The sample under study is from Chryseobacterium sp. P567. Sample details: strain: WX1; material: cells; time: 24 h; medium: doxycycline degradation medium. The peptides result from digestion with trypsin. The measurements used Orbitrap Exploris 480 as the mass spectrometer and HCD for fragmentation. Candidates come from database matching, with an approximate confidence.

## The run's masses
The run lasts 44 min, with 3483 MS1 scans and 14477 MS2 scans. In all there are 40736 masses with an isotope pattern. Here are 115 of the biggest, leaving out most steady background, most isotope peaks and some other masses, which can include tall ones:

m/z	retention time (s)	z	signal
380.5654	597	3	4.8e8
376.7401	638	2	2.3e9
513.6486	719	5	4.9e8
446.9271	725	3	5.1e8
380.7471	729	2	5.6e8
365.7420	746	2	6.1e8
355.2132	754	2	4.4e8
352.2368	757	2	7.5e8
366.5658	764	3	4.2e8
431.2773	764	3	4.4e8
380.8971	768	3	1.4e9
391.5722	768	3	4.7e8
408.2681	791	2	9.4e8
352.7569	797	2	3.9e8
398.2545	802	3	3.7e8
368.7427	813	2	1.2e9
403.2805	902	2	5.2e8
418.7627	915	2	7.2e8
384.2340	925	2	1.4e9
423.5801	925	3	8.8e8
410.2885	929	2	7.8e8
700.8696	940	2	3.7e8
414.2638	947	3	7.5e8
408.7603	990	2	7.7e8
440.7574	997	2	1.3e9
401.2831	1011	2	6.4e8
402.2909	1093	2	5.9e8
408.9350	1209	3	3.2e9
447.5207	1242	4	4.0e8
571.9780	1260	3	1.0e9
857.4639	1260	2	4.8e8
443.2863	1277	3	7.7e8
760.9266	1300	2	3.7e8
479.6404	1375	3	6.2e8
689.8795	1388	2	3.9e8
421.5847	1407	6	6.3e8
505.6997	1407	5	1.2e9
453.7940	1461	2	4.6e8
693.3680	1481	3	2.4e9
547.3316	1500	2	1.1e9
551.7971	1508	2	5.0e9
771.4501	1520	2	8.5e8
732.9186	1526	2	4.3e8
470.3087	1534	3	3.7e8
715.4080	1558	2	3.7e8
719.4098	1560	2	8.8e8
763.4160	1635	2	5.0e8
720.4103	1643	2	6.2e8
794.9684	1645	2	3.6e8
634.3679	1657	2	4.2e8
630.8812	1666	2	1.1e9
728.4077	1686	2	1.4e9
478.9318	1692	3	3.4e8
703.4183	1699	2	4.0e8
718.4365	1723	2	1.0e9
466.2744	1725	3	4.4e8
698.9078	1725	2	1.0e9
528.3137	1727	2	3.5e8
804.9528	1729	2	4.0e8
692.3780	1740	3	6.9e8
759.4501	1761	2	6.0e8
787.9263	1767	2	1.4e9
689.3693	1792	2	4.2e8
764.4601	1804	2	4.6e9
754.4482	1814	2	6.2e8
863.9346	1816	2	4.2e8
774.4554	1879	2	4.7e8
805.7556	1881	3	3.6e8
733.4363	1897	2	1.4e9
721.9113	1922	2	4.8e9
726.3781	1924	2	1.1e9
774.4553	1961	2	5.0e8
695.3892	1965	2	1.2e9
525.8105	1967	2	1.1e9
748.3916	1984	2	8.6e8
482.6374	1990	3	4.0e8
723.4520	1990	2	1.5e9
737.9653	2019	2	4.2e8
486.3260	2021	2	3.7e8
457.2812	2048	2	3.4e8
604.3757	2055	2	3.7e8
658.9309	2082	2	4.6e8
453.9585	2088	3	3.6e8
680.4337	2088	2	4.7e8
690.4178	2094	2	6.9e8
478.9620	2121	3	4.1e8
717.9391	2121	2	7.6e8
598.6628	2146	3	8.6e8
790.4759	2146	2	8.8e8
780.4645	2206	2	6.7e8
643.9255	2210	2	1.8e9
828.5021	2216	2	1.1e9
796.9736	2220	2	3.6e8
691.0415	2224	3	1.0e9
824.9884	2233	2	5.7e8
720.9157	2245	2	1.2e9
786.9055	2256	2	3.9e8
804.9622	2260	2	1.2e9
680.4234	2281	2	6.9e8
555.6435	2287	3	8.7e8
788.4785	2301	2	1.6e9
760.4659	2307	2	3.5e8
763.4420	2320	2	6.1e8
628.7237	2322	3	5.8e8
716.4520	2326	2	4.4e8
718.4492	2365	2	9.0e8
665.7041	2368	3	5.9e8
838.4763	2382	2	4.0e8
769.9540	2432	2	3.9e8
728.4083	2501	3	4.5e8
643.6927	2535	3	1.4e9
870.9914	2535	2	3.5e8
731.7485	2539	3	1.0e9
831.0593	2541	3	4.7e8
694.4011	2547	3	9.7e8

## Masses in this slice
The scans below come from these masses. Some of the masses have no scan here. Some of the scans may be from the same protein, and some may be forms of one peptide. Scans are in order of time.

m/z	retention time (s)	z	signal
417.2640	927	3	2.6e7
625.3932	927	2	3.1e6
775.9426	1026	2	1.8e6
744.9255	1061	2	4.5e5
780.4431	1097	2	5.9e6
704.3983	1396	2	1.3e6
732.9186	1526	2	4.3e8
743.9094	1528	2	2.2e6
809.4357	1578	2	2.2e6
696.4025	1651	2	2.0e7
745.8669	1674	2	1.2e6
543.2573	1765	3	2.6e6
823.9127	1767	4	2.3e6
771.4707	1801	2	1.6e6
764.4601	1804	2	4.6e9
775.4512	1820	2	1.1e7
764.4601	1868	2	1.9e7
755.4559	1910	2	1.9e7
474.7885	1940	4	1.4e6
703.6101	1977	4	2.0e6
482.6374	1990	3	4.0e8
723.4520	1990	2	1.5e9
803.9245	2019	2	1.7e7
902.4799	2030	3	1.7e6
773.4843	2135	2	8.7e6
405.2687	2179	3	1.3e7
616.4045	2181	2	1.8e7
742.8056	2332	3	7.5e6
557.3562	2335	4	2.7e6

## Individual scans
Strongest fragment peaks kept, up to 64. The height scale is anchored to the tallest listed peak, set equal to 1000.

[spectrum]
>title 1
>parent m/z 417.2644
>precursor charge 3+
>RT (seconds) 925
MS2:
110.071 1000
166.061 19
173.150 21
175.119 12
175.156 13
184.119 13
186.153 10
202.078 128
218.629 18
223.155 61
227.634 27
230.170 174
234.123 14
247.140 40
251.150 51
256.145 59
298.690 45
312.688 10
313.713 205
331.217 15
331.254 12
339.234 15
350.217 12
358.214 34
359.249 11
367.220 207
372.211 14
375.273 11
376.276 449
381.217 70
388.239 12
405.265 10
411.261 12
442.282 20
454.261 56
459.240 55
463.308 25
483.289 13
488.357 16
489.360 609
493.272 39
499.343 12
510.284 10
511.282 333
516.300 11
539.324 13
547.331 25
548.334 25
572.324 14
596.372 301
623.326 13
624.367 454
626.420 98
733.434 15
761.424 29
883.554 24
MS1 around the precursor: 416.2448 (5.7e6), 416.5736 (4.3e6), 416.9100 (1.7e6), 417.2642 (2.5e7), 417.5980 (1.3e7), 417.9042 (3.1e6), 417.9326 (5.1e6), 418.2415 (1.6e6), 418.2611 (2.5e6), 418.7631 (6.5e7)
Best hit: (+229.16)-HSGLHLK(+229.16)
How sure: confident, 98%
From: SPFH domain-containing protein (EG352_05810, A0A1Z3W1Q7, Chryseobacterium indologenes)
Ions assigned: 110.071: H immonium, 184.119: b1++, 218.629: b2-H2O++, 223.155: int. LH-CO, 227.634: b2++, 230.170: tag ion, 247.140: b3-H2O++, 251.150: int. LH, 256.145: b3++, 312.688: b4++, 313.713: y3++, 339.234: a1, 359.249: y1-NH3, 372.211: b5-H2O++, 376.276: y1, 381.217: b5++, 411.261: p-H2O+++, 442.282: y6++, 454.261: b2, 483.289: a3, 489.360: y2, 493.272: b3-H2O, 511.282: b3, 596.372: a4, 624.367: b4, 626.420: y3, 733.434: a5, 761.424: b5, 883.554: y6

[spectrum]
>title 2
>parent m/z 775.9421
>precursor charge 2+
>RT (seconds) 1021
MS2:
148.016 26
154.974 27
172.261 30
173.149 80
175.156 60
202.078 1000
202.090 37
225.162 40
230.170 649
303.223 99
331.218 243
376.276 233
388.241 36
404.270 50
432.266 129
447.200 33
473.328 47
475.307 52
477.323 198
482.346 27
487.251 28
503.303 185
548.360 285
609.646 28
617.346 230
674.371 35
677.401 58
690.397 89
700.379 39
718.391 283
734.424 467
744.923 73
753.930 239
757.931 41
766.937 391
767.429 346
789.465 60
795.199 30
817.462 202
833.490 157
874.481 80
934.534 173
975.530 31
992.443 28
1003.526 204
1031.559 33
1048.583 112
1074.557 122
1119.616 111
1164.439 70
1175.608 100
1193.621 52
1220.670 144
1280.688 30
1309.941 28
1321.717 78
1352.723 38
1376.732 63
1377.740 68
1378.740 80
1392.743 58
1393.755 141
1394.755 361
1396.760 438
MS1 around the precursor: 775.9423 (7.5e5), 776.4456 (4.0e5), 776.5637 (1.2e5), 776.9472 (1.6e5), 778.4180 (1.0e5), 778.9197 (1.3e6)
Best hit: (+229.16)-TTANTVGEATK(+229.16)
How sure: confident, 99%
From: SPFH domain-containing protein (EG352_05810, A0A1Z3W1Q7, Chryseobacterium indologenes)
Ions assigned: 230.170: tag ion, 303.223: a1, 331.218: b1, 376.276: y1, 404.270: a2, 432.266: b2, 475.307: a3, 477.323: y2, 503.303: b3, 548.360: y3, 617.346: b4, 677.401: y4, 690.397: a5, 700.379: b5-H2O, 718.391: b5, 734.424: y5, 766.937: p-H2O++, 767.429: p-NH3++, 789.465: a6, 817.462: b6, 833.490: y6, 874.481: b7, 934.534: y7, 975.530: a8, 1003.526: b8, 1031.559: y8-NH3, 1048.583: y8, 1074.557: b9, 1119.616: y9, 1175.608: b10, 1220.670: y10

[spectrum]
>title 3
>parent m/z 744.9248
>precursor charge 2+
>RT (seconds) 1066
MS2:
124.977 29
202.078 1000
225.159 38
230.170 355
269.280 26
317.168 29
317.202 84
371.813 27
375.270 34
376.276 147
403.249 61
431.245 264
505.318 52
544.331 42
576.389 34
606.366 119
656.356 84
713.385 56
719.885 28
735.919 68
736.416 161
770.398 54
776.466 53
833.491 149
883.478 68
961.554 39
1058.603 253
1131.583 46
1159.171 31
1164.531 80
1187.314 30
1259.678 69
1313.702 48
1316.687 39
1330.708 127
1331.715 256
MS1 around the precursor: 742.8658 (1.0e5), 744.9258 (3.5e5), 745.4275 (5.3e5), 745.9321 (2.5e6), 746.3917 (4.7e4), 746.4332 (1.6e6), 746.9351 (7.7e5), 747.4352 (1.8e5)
Best hit: (+229.16)-SNPQGGITEK(+229.16)
How sure: confident, 99%
From: Large ribosomal subunit protein uL24 (rplX, A0A411DNG5, Chryseobacterium indologenes)
Ions assigned: 230.170: tag ion, 317.202: b1, 376.276: y1, 403.249: a2, 431.245: b2, 505.318: y2, 606.366: y3, 656.356: b4, 713.385: b5, 735.919: p-H2O++, 736.416: p-NH3++, 770.398: b6, 776.466: y5, 833.491: y6, 883.478: b7, 961.554: y7, 1058.603: y8

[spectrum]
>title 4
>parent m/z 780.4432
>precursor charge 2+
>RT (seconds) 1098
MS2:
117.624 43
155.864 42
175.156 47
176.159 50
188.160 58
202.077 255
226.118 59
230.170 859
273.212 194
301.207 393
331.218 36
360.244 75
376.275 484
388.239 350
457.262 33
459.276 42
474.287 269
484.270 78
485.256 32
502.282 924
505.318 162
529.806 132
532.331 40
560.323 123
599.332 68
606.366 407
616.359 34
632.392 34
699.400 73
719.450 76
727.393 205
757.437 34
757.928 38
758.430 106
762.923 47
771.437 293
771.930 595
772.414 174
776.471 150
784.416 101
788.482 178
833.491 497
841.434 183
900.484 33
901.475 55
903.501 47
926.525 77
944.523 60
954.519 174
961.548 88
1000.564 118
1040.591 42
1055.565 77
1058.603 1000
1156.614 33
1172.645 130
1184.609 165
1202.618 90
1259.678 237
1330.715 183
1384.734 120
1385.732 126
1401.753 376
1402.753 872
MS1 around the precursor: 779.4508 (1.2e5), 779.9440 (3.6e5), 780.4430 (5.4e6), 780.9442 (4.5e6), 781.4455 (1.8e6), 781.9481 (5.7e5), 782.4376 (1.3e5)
Compared with scan 3, the neutral mass is about 71.04 Da heavier. The peaks in common include scan 3's y1, y2, y3, y5, y6, y7 and y8. Moved by the same mass: scan 3's b1 to 388.239 (b2 here), b2 to 502.282 (b3 here), b4 to 727.393 (b5 here), b5 to 784.416 (b6 here), b6 to 841.434 (b7 here).
Best hit: (+229.16)-ASNPQGGITEK(+229.16)
How sure: confident, 99%
From: Large ribosomal subunit protein uL24 (rplX, A0A411DNG5, Chryseobacterium indologenes)
Ions assigned: 226.118: int. PQ, 230.170: tag ion, 273.212: a1, 301.207: b1, 360.244: a2, 376.275: y1, 388.239: b2, 474.287: a3, 484.270: b3-H2O, 485.256: b3-NH3, 502.282: b3, 505.318: y2, 529.806: y8++, 599.332: b4, 606.366: y3, 699.400: a5, 719.450: y4, 727.393: b5, 771.437: p-H2O++, 771.930: p-NH3++, 776.471: y5, 784.416: b6, 833.491: y6, 841.434: b7, 926.525: a8, 944.523: y7-NH3, 954.519: b8, 961.548: y7, 1040.591: y8-H2O, 1055.565: b9, 1058.603: y8, 1156.614: a10, 1172.645: y9, 1184.609: b10, 1259.678: y10

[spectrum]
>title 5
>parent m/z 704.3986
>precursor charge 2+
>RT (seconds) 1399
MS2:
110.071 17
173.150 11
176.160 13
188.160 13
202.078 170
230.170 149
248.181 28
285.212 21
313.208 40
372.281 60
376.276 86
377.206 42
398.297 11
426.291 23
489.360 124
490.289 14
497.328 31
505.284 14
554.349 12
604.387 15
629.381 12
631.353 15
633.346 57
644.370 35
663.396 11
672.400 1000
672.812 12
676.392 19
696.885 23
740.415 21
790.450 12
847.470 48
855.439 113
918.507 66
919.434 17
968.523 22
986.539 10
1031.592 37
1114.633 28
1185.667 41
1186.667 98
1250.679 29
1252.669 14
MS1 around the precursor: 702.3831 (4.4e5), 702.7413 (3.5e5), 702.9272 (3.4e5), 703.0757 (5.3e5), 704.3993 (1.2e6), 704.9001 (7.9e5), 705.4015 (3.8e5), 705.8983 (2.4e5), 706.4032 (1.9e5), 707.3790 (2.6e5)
Best hit: (+229.16)-M(+15.99)IAGGEDIK(+229.16)
How sure: confident, 99%
From: Replication-associated recombination protein A (EG352_22725, A0AAD1DX97, Chryseobacterium indologenes)
Ions assigned: 230.170: tag ion, 376.276: y1, 377.206: b1, 426.291: b2-CH4SO, 489.360: y2, 490.289: b2, 497.328: b3-CH4SO, 554.349: b4-CH4SO, 604.387: y3, 672.400: p-CH4SO++, 740.415: b6-CH4SO, 790.450: y5, 847.470: y6, 855.439: b7-CH4SO, 918.507: y7, 919.434: b7, 968.523: b8-CH4SO, 1031.592: y8

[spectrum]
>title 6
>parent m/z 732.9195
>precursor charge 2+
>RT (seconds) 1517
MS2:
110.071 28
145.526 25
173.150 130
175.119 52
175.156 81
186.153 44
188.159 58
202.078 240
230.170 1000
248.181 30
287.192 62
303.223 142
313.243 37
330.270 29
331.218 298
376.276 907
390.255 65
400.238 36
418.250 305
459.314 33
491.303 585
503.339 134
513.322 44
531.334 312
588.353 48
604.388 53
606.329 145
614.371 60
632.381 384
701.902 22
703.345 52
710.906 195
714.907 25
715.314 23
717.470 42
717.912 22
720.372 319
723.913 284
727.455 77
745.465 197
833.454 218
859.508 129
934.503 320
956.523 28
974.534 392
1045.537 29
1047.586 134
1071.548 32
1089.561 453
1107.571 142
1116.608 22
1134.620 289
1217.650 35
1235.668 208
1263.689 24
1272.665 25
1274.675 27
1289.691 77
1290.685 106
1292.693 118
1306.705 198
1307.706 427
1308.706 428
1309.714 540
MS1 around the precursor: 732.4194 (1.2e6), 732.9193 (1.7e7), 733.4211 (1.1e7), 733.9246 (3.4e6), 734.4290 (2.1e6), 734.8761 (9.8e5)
Best hit: (+229.16)-TSLTLNDDK(+229.16)
How sure: confident, 99%
From: Copper resistance protein NlpE (EU348_11790, A0A411DU31, Chryseobacterium indologenes)
Ions assigned: 230.170: tag ion, 303.223: a1, 331.218: b1, 376.276: y1, 390.255: a2, 400.238: b2-H2O, 418.250: b2, 491.303: y2, 503.339: a3, 513.322: b3-H2O, 531.334: b3, 604.388: a4, 606.329: y3, 614.371: b4-H2O, 632.381: b4, 703.345: y4-NH3, 717.470: a5, 720.372: y4, 723.913: p-H2O++, 727.455: b5-H2O, 745.465: b5, 833.454: y5, 859.508: b6, 934.503: y6, 956.523: b7-H2O, 974.534: b7, 1047.586: y7, 1071.548: b8-H2O, 1089.561: b8, 1116.608: y8-H2O, 1134.620: y8

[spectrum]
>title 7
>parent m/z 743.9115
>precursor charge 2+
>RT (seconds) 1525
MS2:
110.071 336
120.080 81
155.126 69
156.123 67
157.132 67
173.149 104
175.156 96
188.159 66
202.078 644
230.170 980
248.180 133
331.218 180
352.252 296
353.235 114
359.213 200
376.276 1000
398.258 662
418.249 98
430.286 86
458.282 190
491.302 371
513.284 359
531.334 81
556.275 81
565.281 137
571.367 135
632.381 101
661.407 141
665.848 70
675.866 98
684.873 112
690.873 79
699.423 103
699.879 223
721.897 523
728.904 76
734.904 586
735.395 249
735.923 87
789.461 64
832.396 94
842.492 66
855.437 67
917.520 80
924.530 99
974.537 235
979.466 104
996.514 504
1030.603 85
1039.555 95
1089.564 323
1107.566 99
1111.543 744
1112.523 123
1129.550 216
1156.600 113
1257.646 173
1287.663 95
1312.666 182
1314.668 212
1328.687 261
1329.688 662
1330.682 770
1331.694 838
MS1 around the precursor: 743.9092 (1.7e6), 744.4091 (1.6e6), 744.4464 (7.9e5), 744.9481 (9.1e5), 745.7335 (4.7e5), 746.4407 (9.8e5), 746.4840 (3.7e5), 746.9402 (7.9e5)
Relative to scan 6, this peptide measures about 21.98 Da heavier. Shared peaks include scan 6's b1, b2, b3, b4, y1 and y2. Shifted by that mass: scan 6's b7 to 996.514, b8 to 1111.543, y5 to 855.437, y8 to 1156.600.
Best hit: (+229.16)-TSLTLNDDK(+229.16) with a sodium ion in place of a proton (+21.982 Da); the site is not settled
How sure: fairly confident, 90%
From: Copper resistance protein NlpE (EU348_11790, A0A411DU31, Chryseobacterium indologenes)
Ions assigned: 230.170: tag ion, 331.218: b1, 376.276: y1, 418.249: b2, 491.302: y2, 531.334: b3, 632.381: b4, 734.904: p-H2O++, 735.395: p-NH3++, 855.437: y5, 996.514: b7, 1111.543: b8, 1156.600: y8

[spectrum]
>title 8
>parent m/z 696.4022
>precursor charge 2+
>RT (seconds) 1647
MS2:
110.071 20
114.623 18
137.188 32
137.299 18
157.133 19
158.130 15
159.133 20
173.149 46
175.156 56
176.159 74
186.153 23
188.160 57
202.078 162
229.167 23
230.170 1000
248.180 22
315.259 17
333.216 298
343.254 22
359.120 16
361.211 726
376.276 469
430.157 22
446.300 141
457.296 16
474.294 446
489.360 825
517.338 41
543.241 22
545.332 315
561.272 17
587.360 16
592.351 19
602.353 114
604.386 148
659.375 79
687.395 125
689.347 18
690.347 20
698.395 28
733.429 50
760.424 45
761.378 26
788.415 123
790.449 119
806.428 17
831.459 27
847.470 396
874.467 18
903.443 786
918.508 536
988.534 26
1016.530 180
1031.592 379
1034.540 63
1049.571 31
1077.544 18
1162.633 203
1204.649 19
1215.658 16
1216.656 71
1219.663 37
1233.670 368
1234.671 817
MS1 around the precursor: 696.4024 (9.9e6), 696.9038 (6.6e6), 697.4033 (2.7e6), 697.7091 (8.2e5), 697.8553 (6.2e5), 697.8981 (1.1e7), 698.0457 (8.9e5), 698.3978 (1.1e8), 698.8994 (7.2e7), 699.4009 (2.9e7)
Against scan 5, this peptide measures about 15.99 Da lighter. Recurring here: scan 5's y1, y2, y3, y5, y6, y7 and y8. Moved by the same mass: that scan's b1 to 361.211, b2 to 474.294, b7 to 903.443.
Best hit: (+229.16)-MIAGGEDIK(+229.16)
How sure: confident, 99%
From: Replication-associated recombination protein A (EG352_22725, A0AAD1DX97, Chryseobacterium indologenes)
Ions assigned: 230.170: tag ion, 333.216: a1, 359.120: int. GGED, 361.211: b1, 376.276: y1, 446.300: a2, 474.294: b2, 489.360: y2, 517.338: a3, 545.332: b3, 587.360: y3-NH3, 602.353: b4, 604.386: y3, 659.375: b5, 687.395: p-H2O++, 733.429: y4, 760.424: a6, 788.415: b6, 790.449: y5, 847.470: y6, 903.443: b7, 918.508: y7, 988.534: a8, 1016.530: b8, 1031.592: y8

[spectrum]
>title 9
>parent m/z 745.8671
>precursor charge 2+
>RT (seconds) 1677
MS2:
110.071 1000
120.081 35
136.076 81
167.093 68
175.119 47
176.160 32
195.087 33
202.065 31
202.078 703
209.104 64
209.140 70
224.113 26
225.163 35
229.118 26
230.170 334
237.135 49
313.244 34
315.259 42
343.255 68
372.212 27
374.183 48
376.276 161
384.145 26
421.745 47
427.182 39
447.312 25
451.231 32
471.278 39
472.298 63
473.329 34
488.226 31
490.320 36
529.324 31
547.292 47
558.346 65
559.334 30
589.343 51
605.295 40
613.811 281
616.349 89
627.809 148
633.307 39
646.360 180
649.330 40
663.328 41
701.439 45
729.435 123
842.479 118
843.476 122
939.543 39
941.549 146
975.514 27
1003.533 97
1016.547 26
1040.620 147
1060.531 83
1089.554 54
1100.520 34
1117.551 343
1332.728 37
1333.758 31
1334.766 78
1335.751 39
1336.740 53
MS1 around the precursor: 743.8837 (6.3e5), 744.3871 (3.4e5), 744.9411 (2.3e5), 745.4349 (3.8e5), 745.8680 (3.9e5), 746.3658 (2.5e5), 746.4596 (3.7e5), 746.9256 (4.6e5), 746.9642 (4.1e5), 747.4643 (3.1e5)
Best hit: (+229.16)-IESGLNC(+57.02)GGHAF
How sure: confident, 99%
From: Uncharacterized protein (EU348_07730, A0A411DTZ7, Chryseobacterium indologenes)
Ions assigned: 110.071: H immonium, 120.081: F immonium, 230.170: tag ion, 315.259: a1, 343.255: b1, 374.183: y3, 472.298: b2, 488.226: y5, 559.334: b3, 616.349: b4, 627.809: b10++, 663.328: b11++, 701.439: a5, 729.435: b5, 843.476: b6, 1060.531: b8, 1089.554: a9, 1100.520: b9-NH3, 1117.551: b9

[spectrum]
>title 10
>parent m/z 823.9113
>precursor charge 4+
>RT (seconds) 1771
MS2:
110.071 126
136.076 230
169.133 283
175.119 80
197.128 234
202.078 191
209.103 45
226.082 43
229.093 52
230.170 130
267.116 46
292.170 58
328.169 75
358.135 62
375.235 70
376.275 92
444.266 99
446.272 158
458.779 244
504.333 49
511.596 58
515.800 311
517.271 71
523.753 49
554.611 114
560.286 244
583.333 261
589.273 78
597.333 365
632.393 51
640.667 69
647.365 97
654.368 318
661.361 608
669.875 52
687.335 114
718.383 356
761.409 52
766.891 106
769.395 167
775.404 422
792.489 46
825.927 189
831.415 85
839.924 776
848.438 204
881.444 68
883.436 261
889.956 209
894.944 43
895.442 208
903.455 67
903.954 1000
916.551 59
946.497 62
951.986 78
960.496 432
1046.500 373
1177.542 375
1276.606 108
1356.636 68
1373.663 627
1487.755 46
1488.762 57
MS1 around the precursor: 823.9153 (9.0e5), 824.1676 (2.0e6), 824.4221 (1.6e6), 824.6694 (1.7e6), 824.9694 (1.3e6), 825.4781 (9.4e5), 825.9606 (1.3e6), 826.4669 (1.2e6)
Best hit: (+229.16)-VDK(+229.16)DNYQNNEQLPVMYNDAHASLR
How sure: fairly confident, 90%
From: Uncharacterized protein (EU348_07730, A0A411DTZ7, Chryseobacterium indologenes)
Ions assigned: 110.071: H immonium, 136.076: Y immonium, 169.133: int. PV-CO, 175.119: y1, 197.128: int. PV, 209.103: int. AH, 229.093: int. NN, 230.170: tag ion, 292.170: y5++, 328.169: int. PVM, 358.135: int. NNE, 375.235: y3, 444.266: b2, 446.272: y4, 458.779: b4++, 515.800: b5++, 523.753: y9++, 583.333: y5, 589.273: y10++, 597.333: b6++, 654.368: y6, 661.361: b7++, 687.335: y12++, 718.383: b8++, 766.891: b9-NH3++, 769.395: y7, 775.404: b9++, 831.415: b10-NH3++, 839.924: b10++, 883.436: y8, 894.944: b11-H2O++, 895.442: b11-NH3++, 903.954: b11++, 916.551: b4, 951.986: b12-NH3++, 960.496: b12++, 1046.500: y9, 1177.542: y10, 1276.606: y11, 1356.636: y12-NH3, 1373.663: y12

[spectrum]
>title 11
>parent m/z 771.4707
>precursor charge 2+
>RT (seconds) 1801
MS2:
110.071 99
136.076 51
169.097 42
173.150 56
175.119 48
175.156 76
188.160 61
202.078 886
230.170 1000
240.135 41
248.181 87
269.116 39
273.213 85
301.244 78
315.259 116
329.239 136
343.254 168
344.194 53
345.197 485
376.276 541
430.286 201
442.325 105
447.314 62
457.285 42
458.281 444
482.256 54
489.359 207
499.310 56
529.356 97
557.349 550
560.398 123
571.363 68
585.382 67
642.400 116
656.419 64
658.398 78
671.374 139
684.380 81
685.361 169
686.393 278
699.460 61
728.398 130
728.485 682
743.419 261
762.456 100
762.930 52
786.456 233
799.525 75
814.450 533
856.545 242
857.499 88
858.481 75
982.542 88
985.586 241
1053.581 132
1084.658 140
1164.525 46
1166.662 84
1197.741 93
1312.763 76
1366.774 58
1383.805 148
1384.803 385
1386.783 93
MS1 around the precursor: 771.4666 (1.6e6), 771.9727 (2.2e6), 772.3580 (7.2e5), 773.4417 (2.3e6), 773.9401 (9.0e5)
Best hit: no reliable match

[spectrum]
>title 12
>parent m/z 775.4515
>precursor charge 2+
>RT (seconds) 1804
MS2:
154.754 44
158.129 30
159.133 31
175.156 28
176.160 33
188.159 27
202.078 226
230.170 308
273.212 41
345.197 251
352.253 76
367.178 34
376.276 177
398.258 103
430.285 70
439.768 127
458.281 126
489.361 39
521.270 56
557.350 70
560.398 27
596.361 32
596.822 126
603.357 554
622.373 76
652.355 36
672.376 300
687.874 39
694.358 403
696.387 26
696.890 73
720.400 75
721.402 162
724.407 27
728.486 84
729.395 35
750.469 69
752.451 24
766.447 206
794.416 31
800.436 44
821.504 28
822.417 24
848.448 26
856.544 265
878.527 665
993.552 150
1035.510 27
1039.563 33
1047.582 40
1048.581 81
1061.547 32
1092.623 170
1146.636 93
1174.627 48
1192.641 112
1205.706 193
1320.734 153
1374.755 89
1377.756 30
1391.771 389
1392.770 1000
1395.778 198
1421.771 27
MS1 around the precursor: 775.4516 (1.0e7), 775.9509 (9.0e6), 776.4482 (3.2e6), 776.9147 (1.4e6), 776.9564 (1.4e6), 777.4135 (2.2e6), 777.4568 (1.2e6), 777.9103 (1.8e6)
Best hit: unassigned

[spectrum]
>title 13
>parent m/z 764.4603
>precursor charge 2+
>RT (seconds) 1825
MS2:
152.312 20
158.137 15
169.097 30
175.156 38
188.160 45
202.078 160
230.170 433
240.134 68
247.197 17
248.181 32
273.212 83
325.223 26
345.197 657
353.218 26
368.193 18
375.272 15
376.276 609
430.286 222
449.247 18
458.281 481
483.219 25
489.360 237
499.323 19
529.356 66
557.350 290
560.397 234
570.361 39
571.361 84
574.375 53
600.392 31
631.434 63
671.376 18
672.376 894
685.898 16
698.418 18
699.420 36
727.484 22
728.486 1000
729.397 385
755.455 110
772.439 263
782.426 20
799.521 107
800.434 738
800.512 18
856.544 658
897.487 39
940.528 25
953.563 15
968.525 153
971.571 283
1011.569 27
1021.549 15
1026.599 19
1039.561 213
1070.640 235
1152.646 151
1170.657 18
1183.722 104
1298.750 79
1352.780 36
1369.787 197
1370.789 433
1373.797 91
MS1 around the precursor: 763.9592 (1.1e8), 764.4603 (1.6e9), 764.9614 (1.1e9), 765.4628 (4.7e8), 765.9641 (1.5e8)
Best hit: (+229.16)-DIVDGAPAAIK(+229.16)
How sure: confident, 99%
From: Large ribosomal subunit protein bL12 (rplL, A0A411DIF4, Chryseobacterium indologenes)
Ions assigned: 169.097: int. AP, 230.170: tag ion, 240.134: int. APA, 345.197: b1, 353.218: int. PAAI, 376.276: y1, 430.286: a2, 458.281: b2, 489.360: y2, 529.356: a3, 557.350: b3, 560.397: y3, 631.434: y4, 672.376: b4, 728.486: y5, 729.397: b5, 755.455: p-H2O++, 772.439: a6, 782.426: b6-H2O, 799.521: y6, 800.434: b6, 856.544: y7, 897.487: b7, 940.528: a8, 953.563: y8-H2O, 968.525: b8, 971.571: y8, 1011.569: a9, 1021.549: b9-H2O, 1039.561: b9, 1070.640: y9, 1152.646: b10, 1183.722: y10

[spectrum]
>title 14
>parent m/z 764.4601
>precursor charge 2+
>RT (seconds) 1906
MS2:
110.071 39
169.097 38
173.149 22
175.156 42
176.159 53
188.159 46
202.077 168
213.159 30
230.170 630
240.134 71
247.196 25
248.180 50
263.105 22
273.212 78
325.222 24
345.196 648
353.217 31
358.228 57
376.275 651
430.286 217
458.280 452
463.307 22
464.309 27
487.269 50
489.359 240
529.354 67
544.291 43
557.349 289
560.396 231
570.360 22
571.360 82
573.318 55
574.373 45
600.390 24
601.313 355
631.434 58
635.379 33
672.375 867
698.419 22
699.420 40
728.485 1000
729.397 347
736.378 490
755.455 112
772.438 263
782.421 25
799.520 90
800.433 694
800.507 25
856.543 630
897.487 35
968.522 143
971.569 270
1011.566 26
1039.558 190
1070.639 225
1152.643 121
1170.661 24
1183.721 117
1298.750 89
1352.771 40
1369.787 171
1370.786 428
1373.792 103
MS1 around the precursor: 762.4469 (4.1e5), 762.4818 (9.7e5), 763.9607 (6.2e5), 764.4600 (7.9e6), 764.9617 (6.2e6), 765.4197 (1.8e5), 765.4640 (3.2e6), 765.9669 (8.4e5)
Same precursor as scan 13. Shared peaks include that scan's y3, y4, y5, y6, y7, y8, y9 and y10.
Best hit: (+229.16)-DIVDGAPAAIK(+229.16)
How sure: confident, 99%
From: Large ribosomal subunit protein bL12 (rplL, A0A411DIF4, Chryseobacterium indologenes)
Ions assigned: 169.097: int. AP, 213.159: int. IV, 230.170: tag ion, 240.134: int. APA, 345.196: b1, 353.217: int. PAAI, 376.275: y1, 430.286: a2, 458.280: b2, 489.359: y2, 529.354: a3, 557.349: b3, 560.396: y3, 631.434: y4, 672.375: b4, 728.485: y5, 729.397: b5, 755.455: p-H2O++, 772.438: a6, 782.421: b6-H2O, 799.520: y6, 800.433: b6, 856.543: y7, 897.487: b7, 968.522: b8, 971.569: y8, 1011.566: a9, 1039.558: b9, 1070.639: y9, 1152.643: b10, 1183.721: y10

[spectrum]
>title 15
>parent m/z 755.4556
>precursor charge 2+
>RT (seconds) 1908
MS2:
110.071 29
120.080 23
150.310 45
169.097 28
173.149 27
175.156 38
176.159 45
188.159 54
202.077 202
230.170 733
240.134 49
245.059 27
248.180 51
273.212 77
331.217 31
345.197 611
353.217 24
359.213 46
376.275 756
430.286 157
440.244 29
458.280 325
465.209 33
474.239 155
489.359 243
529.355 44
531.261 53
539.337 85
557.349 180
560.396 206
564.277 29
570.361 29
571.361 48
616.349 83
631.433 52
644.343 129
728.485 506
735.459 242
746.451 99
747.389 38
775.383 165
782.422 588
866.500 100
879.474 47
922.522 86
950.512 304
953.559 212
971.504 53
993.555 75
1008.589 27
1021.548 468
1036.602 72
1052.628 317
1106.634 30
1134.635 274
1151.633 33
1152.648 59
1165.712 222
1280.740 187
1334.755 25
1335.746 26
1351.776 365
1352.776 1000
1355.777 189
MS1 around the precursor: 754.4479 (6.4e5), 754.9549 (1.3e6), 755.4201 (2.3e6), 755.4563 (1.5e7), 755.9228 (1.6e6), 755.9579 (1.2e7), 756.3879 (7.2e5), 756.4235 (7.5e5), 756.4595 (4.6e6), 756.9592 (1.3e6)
Relative to scan 14, the neutral mass is about 18.01 Da lighter. Shared peaks include that scan's b1, b2, b3, y1, y2, y3, y4 and y5. Moved by the same mass: scan 14's b6 to 782.422, b7 to 879.474, b8 to 950.512, b9 to 1021.548, b10 to 1134.635.
Best hit: (+229.16)-DIVD(-18.01)GAPAAIK(+229.16)
How sure: fairly confident, 85%
From: Large ribosomal subunit protein bL12 (rplL, A0A411DIF4, Chryseobacterium indologenes)
Ions assigned: 169.097: int. AP, 230.170: tag ion, 240.134: int. APA, 345.197: b1, 353.217: int. PAAI, 376.275: y1, 430.286: a2, 458.280: b2, 489.359: y2, 529.355: a3, 539.337: b3-H2O, 557.349: b3, 560.396: y3, 631.433: y4, 728.485: y5, 746.451: p-H2O++, 782.422: b6, 879.474: b7, 922.522: a8, 950.512: b8, 953.559: y8, 993.555: a9, 1021.548: b9, 1052.628: y9, 1106.634: a10, 1134.635: b10, 1165.712: y10

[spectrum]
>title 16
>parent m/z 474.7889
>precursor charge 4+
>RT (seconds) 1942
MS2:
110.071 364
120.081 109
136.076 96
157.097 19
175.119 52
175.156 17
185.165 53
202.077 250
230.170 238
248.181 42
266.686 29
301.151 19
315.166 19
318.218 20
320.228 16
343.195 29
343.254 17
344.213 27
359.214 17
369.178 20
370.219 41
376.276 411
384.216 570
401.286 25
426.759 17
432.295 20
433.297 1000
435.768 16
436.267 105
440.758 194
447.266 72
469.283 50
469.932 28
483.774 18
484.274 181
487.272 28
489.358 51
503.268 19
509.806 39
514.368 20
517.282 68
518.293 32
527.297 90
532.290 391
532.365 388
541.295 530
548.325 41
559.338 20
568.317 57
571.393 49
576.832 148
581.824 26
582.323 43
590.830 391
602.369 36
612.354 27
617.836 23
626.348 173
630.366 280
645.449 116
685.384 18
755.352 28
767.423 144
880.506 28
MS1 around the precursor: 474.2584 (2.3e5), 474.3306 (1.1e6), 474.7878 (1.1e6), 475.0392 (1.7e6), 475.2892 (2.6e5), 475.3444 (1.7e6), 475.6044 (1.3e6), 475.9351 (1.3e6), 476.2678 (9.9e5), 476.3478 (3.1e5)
Best hit: (+229.16)-EASIHISNVALVGK(+229.16)
How sure: confident, 99%
From: Large ribosomal subunit protein uL24 (rplX, A0A411DNG5, Chryseobacterium indologenes)
Ions assigned: 110.071: H immonium, 157.097: int. VG, 230.170: tag ion, 266.686: y3++, 301.151: int. SNV, 315.166: int. ISN, 359.214: b1, 376.276: y1, 384.216: b5++, 433.297: y2, 440.758: b6++, 484.274: b7++, 517.282: b3, 532.290: b8-H2O++, 532.365: y3, 541.295: b8++, 581.824: b9-H2O++, 590.830: b9++, 602.369: a4, 612.354: b4-H2O, 617.836: b10-NH3++, 626.348: b10++, 630.366: b4, 645.449: y4, 767.423: b5, 880.506: b6

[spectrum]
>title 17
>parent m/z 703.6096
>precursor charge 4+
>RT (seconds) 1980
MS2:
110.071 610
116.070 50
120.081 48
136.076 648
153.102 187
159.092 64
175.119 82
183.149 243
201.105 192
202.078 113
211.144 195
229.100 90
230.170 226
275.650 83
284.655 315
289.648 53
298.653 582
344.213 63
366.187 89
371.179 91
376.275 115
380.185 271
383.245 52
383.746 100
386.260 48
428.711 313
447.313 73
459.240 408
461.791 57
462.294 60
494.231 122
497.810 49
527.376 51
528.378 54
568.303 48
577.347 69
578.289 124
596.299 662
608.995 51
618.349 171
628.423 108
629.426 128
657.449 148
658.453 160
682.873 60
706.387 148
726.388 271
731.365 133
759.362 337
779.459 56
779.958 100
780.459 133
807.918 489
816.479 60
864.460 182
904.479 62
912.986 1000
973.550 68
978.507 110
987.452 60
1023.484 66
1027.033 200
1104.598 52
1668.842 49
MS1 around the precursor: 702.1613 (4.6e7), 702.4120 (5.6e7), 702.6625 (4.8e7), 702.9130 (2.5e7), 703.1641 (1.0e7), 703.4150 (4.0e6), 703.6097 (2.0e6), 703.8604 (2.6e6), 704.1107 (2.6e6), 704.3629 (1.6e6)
Best hit: (+229.16)-NN(+0.98)HYPMPLYSEGK(+229.16)DEVFVGR
How sure: fairly confident, 95%
From: Aspartate-semialdehyde dehydrogenase (asd, A0AAD0YXN7, Chryseobacterium indologenes)
Ions assigned: 110.071: H immonium, 120.081: F immonium, 136.076: Y immonium, 175.119: y1, 183.149: int. PL-CO, 201.105: int. PM-CO, 211.144: int. PL, 229.100: int. PM, 230.170: tag ion, 289.648: b3-H2O++, 298.653: b3++, 344.213: b1, 371.179: b4-H2O++, 380.185: b4++, 428.711: b5++, 459.240: b2, 494.231: b6++, 568.303: a3, 577.347: y5, 578.289: b3-H2O, 596.299: b3, 608.995: y14+++, 618.349: y9++, 682.873: y10++, 706.387: y6, 726.388: y11++, 731.365: a4, 759.362: b4, 807.918: y12++, 864.460: y13++, 904.479: y14-NH3++, 912.986: y14++, 978.507: y15++, 987.452: b6, 1027.033: y16++

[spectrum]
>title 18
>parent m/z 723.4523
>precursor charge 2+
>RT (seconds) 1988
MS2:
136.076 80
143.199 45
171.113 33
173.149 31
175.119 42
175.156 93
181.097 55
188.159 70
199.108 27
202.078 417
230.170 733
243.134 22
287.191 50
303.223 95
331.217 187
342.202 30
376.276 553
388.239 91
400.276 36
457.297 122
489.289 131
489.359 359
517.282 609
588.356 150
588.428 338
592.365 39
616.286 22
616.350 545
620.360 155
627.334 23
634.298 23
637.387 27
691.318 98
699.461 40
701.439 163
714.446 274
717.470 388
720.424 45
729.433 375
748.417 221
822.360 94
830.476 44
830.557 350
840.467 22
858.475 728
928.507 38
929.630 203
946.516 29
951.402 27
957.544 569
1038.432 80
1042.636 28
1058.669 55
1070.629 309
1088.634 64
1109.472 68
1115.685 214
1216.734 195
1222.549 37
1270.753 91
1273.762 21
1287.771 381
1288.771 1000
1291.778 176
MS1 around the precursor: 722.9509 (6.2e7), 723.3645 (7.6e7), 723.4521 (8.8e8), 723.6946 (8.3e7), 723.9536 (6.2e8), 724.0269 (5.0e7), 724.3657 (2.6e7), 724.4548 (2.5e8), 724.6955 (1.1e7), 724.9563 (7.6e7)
Best hit: (+229.16)-TGEVIEVIK(+229.16)
How sure: confident, 99%
From: Large ribosomal subunit protein uL24 (rplX, A0A411DNG5, Chryseobacterium indologenes)
Ions assigned: 230.170: tag ion, 243.134: int. IE, 303.223: a1, 331.217: b1, 342.202: int. EVI, 376.276: y1, 388.239: b2, 489.289: a3, 489.359: y2, 517.282: b3, 588.356: a4, 588.428: y3, 616.350: b4, 699.461: y4-H2O, 701.439: a5, 714.446: p-H2O++, 717.470: y4, 729.433: b5, 830.476: a6, 830.557: y5, 840.467: b6-H2O, 858.475: b6, 929.630: y6, 957.544: b7, 1042.636: a8, 1058.669: y7, 1070.629: b8, 1115.685: y8

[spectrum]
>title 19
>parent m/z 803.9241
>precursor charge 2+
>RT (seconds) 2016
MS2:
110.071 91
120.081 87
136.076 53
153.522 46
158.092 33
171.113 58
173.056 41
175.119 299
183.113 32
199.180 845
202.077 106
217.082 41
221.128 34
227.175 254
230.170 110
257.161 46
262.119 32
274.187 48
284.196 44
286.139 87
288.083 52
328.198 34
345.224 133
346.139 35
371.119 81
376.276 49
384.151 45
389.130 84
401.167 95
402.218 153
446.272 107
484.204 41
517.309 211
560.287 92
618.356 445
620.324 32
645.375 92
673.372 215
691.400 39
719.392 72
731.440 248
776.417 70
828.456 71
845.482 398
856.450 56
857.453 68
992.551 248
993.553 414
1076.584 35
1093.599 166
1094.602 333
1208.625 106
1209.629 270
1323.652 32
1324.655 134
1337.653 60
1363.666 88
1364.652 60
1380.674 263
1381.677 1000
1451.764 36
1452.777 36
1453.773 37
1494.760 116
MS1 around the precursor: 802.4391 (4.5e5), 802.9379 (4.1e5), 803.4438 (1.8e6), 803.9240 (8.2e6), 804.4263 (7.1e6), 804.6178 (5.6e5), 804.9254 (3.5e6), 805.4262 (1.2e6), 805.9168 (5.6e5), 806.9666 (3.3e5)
Best hit: ILGDDTFNLTATAVR
How sure: confident, 99%
From: Aspartate-semialdehyde dehydrogenase (asd, A0AAD0YXN7, Chryseobacterium indologenes)
Ions assigned: 120.081: F immonium, 158.092: y1-NH3, 171.113: int. LG, 173.056: int. GD, 175.119: y1, 199.180: a2, 217.082: int. DT, 227.175: b2, 257.161: y2-NH3, 262.119: int. FN, 274.187: y2, 284.196: b3, 286.139: int. LGD, 288.083: int. GDD, 328.198: y3-NH3, 345.224: y3, 389.130: int. GDDT, 401.167: int. LGDD, 446.272: y4, 517.309: y5, 618.356: y6, 731.440: y7, 828.456: y8-NH3, 845.482: y8, 992.551: y9, 1093.599: y10, 1208.625: y11, 1323.652: y12, 1380.674: y13

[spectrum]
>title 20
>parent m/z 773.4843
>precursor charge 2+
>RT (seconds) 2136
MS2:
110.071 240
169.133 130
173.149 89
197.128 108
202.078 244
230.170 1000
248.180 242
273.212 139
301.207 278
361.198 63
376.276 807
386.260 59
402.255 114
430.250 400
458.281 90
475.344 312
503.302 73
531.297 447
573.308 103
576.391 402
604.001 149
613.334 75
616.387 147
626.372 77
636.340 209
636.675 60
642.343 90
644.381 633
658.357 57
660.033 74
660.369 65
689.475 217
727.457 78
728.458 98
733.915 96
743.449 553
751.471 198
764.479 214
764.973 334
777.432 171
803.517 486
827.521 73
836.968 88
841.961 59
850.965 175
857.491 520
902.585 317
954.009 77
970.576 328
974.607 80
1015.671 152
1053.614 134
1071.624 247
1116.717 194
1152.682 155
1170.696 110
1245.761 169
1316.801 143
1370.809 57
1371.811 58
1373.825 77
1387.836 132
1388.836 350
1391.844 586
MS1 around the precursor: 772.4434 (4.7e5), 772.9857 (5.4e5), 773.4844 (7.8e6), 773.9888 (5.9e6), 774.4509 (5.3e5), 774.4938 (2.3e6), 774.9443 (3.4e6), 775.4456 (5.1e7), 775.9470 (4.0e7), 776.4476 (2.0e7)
Best hit: (+229.16)-AETLVNLTVK(+229.16)
How sure: confident, 99%
From: Large ribosomal subunit protein bL12 (rplL, A0A411DIF4, Chryseobacterium indologenes)
Ions assigned: 230.170: tag ion, 273.212: a1, 301.207: b1, 376.276: y1, 402.255: a2, 430.250: b2, 475.344: y2, 503.302: a3, 531.297: b3, 576.391: y3, 616.387: a4, 626.372: b4-H2O, 644.381: b4, 689.475: y4, 743.449: b5, 764.479: p-H2O++, 764.973: p-NH3++, 803.517: y5, 857.491: b6, 902.585: y6, 970.576: b7, 1015.671: y7, 1053.614: b8-H2O, 1071.624: b8, 1116.717: y8, 1152.682: b9-H2O, 1170.696: b9, 1245.761: y9

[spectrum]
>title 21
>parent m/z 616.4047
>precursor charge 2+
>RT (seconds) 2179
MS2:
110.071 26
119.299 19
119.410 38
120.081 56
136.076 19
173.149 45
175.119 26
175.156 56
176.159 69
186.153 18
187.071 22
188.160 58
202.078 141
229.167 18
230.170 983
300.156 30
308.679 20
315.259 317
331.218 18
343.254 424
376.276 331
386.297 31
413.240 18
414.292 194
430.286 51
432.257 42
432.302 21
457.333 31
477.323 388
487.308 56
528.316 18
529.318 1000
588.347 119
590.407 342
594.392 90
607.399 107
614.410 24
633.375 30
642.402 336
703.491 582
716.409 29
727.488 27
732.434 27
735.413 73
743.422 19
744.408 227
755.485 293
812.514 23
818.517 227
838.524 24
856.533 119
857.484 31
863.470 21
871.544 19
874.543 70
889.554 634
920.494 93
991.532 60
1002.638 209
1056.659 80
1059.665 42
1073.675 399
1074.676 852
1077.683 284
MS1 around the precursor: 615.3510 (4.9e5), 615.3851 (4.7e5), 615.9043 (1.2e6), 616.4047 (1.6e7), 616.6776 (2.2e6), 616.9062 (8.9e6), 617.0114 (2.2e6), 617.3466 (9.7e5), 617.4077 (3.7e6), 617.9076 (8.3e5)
Best hit: (+229.16)-IADILTK(+229.16)
How sure: confident, 99%
From: RsmB/NOP family class I SAM-dependent RNA methyltransferase (EU348_15360, A0A411DQ27, Chryseobacterium indologenes)
Ions assigned: 187.071: int. AD, 230.170: tag ion, 300.156: int. ADI, 315.259: a1, 343.254: b1, 376.276: y1, 386.297: a2, 413.240: int. ADIL, 414.292: b2, 477.323: y2, 529.318: b3, 590.407: y3, 607.399: p-H2O++, 614.410: a4, 642.402: b4, 703.491: y4, 727.488: a5, 755.485: b5, 818.517: y5, 838.524: b6-H2O, 856.533: b6, 871.544: y6-H2O, 889.554: y6
Another precursor seems to contribute: (+229.16)-TVGEQLAGQFGVGLSR [z=3] - 175.119: y1, 430.286: b2, 432.257: y4, 487.308: b3, 588.347: y6, 735.413: y7, 744.408: b5, 863.470: y8, 920.494: y9, 991.532: y10

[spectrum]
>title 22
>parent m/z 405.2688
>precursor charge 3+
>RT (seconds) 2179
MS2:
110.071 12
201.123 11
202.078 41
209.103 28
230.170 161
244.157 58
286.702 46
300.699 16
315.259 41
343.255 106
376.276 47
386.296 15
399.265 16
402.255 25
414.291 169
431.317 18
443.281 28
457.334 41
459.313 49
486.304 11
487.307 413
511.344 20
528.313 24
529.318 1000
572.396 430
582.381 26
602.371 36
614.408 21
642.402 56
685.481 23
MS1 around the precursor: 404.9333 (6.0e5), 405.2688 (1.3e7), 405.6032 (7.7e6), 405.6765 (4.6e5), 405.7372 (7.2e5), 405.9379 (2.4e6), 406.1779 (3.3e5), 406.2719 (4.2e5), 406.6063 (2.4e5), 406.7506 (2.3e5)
Compared with scan 21, the neutral mass is about 18.01 Da lighter. Recurring here: scan 21's b1, b2, b3, b4 and y1. Shifted by that mass: scan 21's y2 to 459.313, y3 to 572.396, y4 to 685.481.
Best hit: (+229.16)-IADILT(-18.01)K(+229.16)
How sure: fairly confident, 90%
From: RsmB/NOP family class I SAM-dependent RNA methyltransferase (EU348_15360, A0A411DQ27, Chryseobacterium indologenes)
Ions assigned: 230.170: tag ion, 286.702: y3++, 315.259: a1, 343.255: b1, 376.276: y1, 386.296: a2, 399.265: p-H2O+++, 414.291: b2, 459.313: y2, 529.318: b3, 572.396: y3, 614.408: a4, 642.402: b4, 685.481: y4

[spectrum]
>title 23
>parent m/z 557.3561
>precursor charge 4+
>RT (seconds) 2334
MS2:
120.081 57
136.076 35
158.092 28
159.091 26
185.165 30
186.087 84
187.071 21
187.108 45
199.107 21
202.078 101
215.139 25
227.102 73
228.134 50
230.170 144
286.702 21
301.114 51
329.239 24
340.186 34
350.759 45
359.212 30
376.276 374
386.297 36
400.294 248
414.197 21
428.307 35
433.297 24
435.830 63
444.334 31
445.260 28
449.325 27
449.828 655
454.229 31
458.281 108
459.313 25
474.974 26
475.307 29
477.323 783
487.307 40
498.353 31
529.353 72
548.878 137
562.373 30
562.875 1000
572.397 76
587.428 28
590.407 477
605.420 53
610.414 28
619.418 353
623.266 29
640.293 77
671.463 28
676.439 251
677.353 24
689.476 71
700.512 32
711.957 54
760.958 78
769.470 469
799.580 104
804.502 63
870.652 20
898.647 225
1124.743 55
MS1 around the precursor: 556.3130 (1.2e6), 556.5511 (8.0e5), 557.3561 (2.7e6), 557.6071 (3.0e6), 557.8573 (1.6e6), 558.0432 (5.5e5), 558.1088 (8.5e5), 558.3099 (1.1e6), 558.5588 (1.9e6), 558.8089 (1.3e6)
Best hit: (+229.16)-K(+229.16)LVVPEINADVLTK(+229.16)
How sure: confident, 99%
From: Aspartate-semialdehyde dehydrogenase (asd, A0AAD0YXN7, Chryseobacterium indologenes)
Ions assigned: 158.092: int. NA-CO, 186.087: int. NA, 187.071: int. AD, 199.107: int. PE-CO, 215.139: int. LT, 227.102: int. PE, 228.134: int. IN, 230.170: tag ion, 286.702: y3-H2O++, 301.114: int. NAD, 340.186: int. PEI, 350.759: b2++, 376.276: y1, 400.294: b3++, 414.197: int. INAD, 449.828: b4++, 454.229: int. PEIN, 459.313: y2-H2O, 477.323: y2, 498.353: b5++, 562.875: b6++, 572.397: y3-H2O, 587.428: b1, 590.407: y3, 610.414: b7-H2O++, 619.418: b7++, 640.293: int. PEINAD, 671.463: y4-H2O, 676.439: b8++, 689.476: y4, 700.512: b2, 711.957: b9++, 760.958: b10-NH3++, 769.470: b10++, 799.580: b3, 804.502: y5, 870.652: a4, 898.647: b4, 1124.743: b6

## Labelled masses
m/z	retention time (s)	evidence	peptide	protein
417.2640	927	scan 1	(+229.16)-HSGLHLK(+229.16)	SPFH domain-containing protein (A0A1Z3W1Q7)
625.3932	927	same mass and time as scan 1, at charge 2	(+229.16)-HSGLHLK(+229.16)	SPFH domain-containing protein (A0A1Z3W1Q7)
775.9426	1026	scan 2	(+229.16)-TTANTVGEATK(+229.16)	SPFH domain-containing protein (A0A1Z3W1Q7)
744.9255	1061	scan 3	(+229.16)-SNPQGGITEK(+229.16)	rplX
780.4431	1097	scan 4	(+229.16)-ASNPQGGITEK(+229.16)	rplX
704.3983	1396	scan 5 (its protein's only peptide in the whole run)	(+229.16)-M(+15.99)IAGGEDIK(+229.16)	Replication-associated recombination protein A (A0AAD1DX97) (rests on one peptide)
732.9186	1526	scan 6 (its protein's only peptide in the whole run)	(+229.16)-TSLTLNDDK(+229.16)	Copper resistance protein NlpE (A0A411DU31) (rests on one peptide)
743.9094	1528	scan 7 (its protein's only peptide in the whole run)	(+229.16)-TSLTLNDDK(+229.16) + a sodium ion in place of a proton (+21.982 Da) (site open)	Copper resistance protein NlpE (A0A411DU31) (rests on one peptide)
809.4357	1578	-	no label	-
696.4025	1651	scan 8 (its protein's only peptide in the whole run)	(+229.16)-MIAGGEDIK(+229.16)	Replication-associated recombination protein A (A0AAD1DX97) (rests on one peptide)
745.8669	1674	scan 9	(+229.16)-IESGLNC(+57.02)GGHAF	Uncharacterized protein (A0A411DTZ7)
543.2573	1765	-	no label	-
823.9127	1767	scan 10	(+229.16)-VDK(+229.16)DNYQNNEQLPVMYNDAHASLR	Uncharacterized protein (A0A411DTZ7)
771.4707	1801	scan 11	no label	-
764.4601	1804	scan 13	(+229.16)-DIVDGAPAAIK(+229.16)	rplL
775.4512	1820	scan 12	no label	-
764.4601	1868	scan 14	(+229.16)-DIVDGAPAAIK(+229.16)	rplL
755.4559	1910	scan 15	(+229.16)-DIVD(-18.01)GAPAAIK(+229.16)	rplL
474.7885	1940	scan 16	(+229.16)-EASIHISNVALVGK(+229.16)	rplX
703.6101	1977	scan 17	(+229.16)-NN(+0.98)HYPMPLYSEGK(+229.16)DEVFVGR	asd
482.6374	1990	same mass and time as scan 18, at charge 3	(+229.16)-TGEVIEVIK(+229.16)	rplX
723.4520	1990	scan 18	(+229.16)-TGEVIEVIK(+229.16)	rplX
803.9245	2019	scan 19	ILGDDTFNLTATAVR	asd
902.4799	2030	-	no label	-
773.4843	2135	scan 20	(+229.16)-AETLVNLTVK(+229.16)	rplL
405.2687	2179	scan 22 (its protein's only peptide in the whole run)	(+229.16)-IADILT(-18.01)K(+229.16)	RsmB/NOP family class I SAM-dependent RNA methyltransferase (A0A411DQ27) (rests on one peptide)
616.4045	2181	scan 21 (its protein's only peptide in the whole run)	(+229.16)-IADILTK(+229.16)	RsmB/NOP family class I SAM-dependent RNA methyltransferase (A0A411DQ27) (rests on one peptide)
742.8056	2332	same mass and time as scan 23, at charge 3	(+229.16)-K(+229.16)LVVPEINADVLTK(+229.16)	asd
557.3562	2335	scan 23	(+229.16)-K(+229.16)LVVPEINADVLTK(+229.16)	asd

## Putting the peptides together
- Scans 1 and 2: 2 peptides of SPFH domain-containing protein (EG352_05810, A0A1Z3W1Q7, Chryseobacterium indologenes). These scans cover residues 42-48 and 289-299 of its 312 residues.
- Scans 3, 4, 16 and 18: 4 peptides of Large ribosomal subunit protein uL24 (rplX, A0A411DNG5, Chryseobacterium indologenes). These scans cover residues 25-33 and 57-81 of its 108 residues.
- Scans 9 and 10: 2 peptides of Uncharacterized protein (EU348_07730, A0A411DTZ7, Chryseobacterium indologenes). These scans cover residues 154-177 and 249-260 of its 602 residues.
- Scans 13, 14, 15 and 20: 2 peptides of Large ribosomal subunit protein bL12 (rplL, A0A411DIF4, Chryseobacterium indologenes). These scans cover residues 8-17 and 87-97 of its 122 residues.
- Scans 17, 19 and 23: 3 peptides of Aspartate-semialdehyde dehydrogenase (asd, A0AAD0YXN7, Chryseobacterium indologenes). These scans cover residues 103-116, 214-228 and 270-289 of its 330 residues.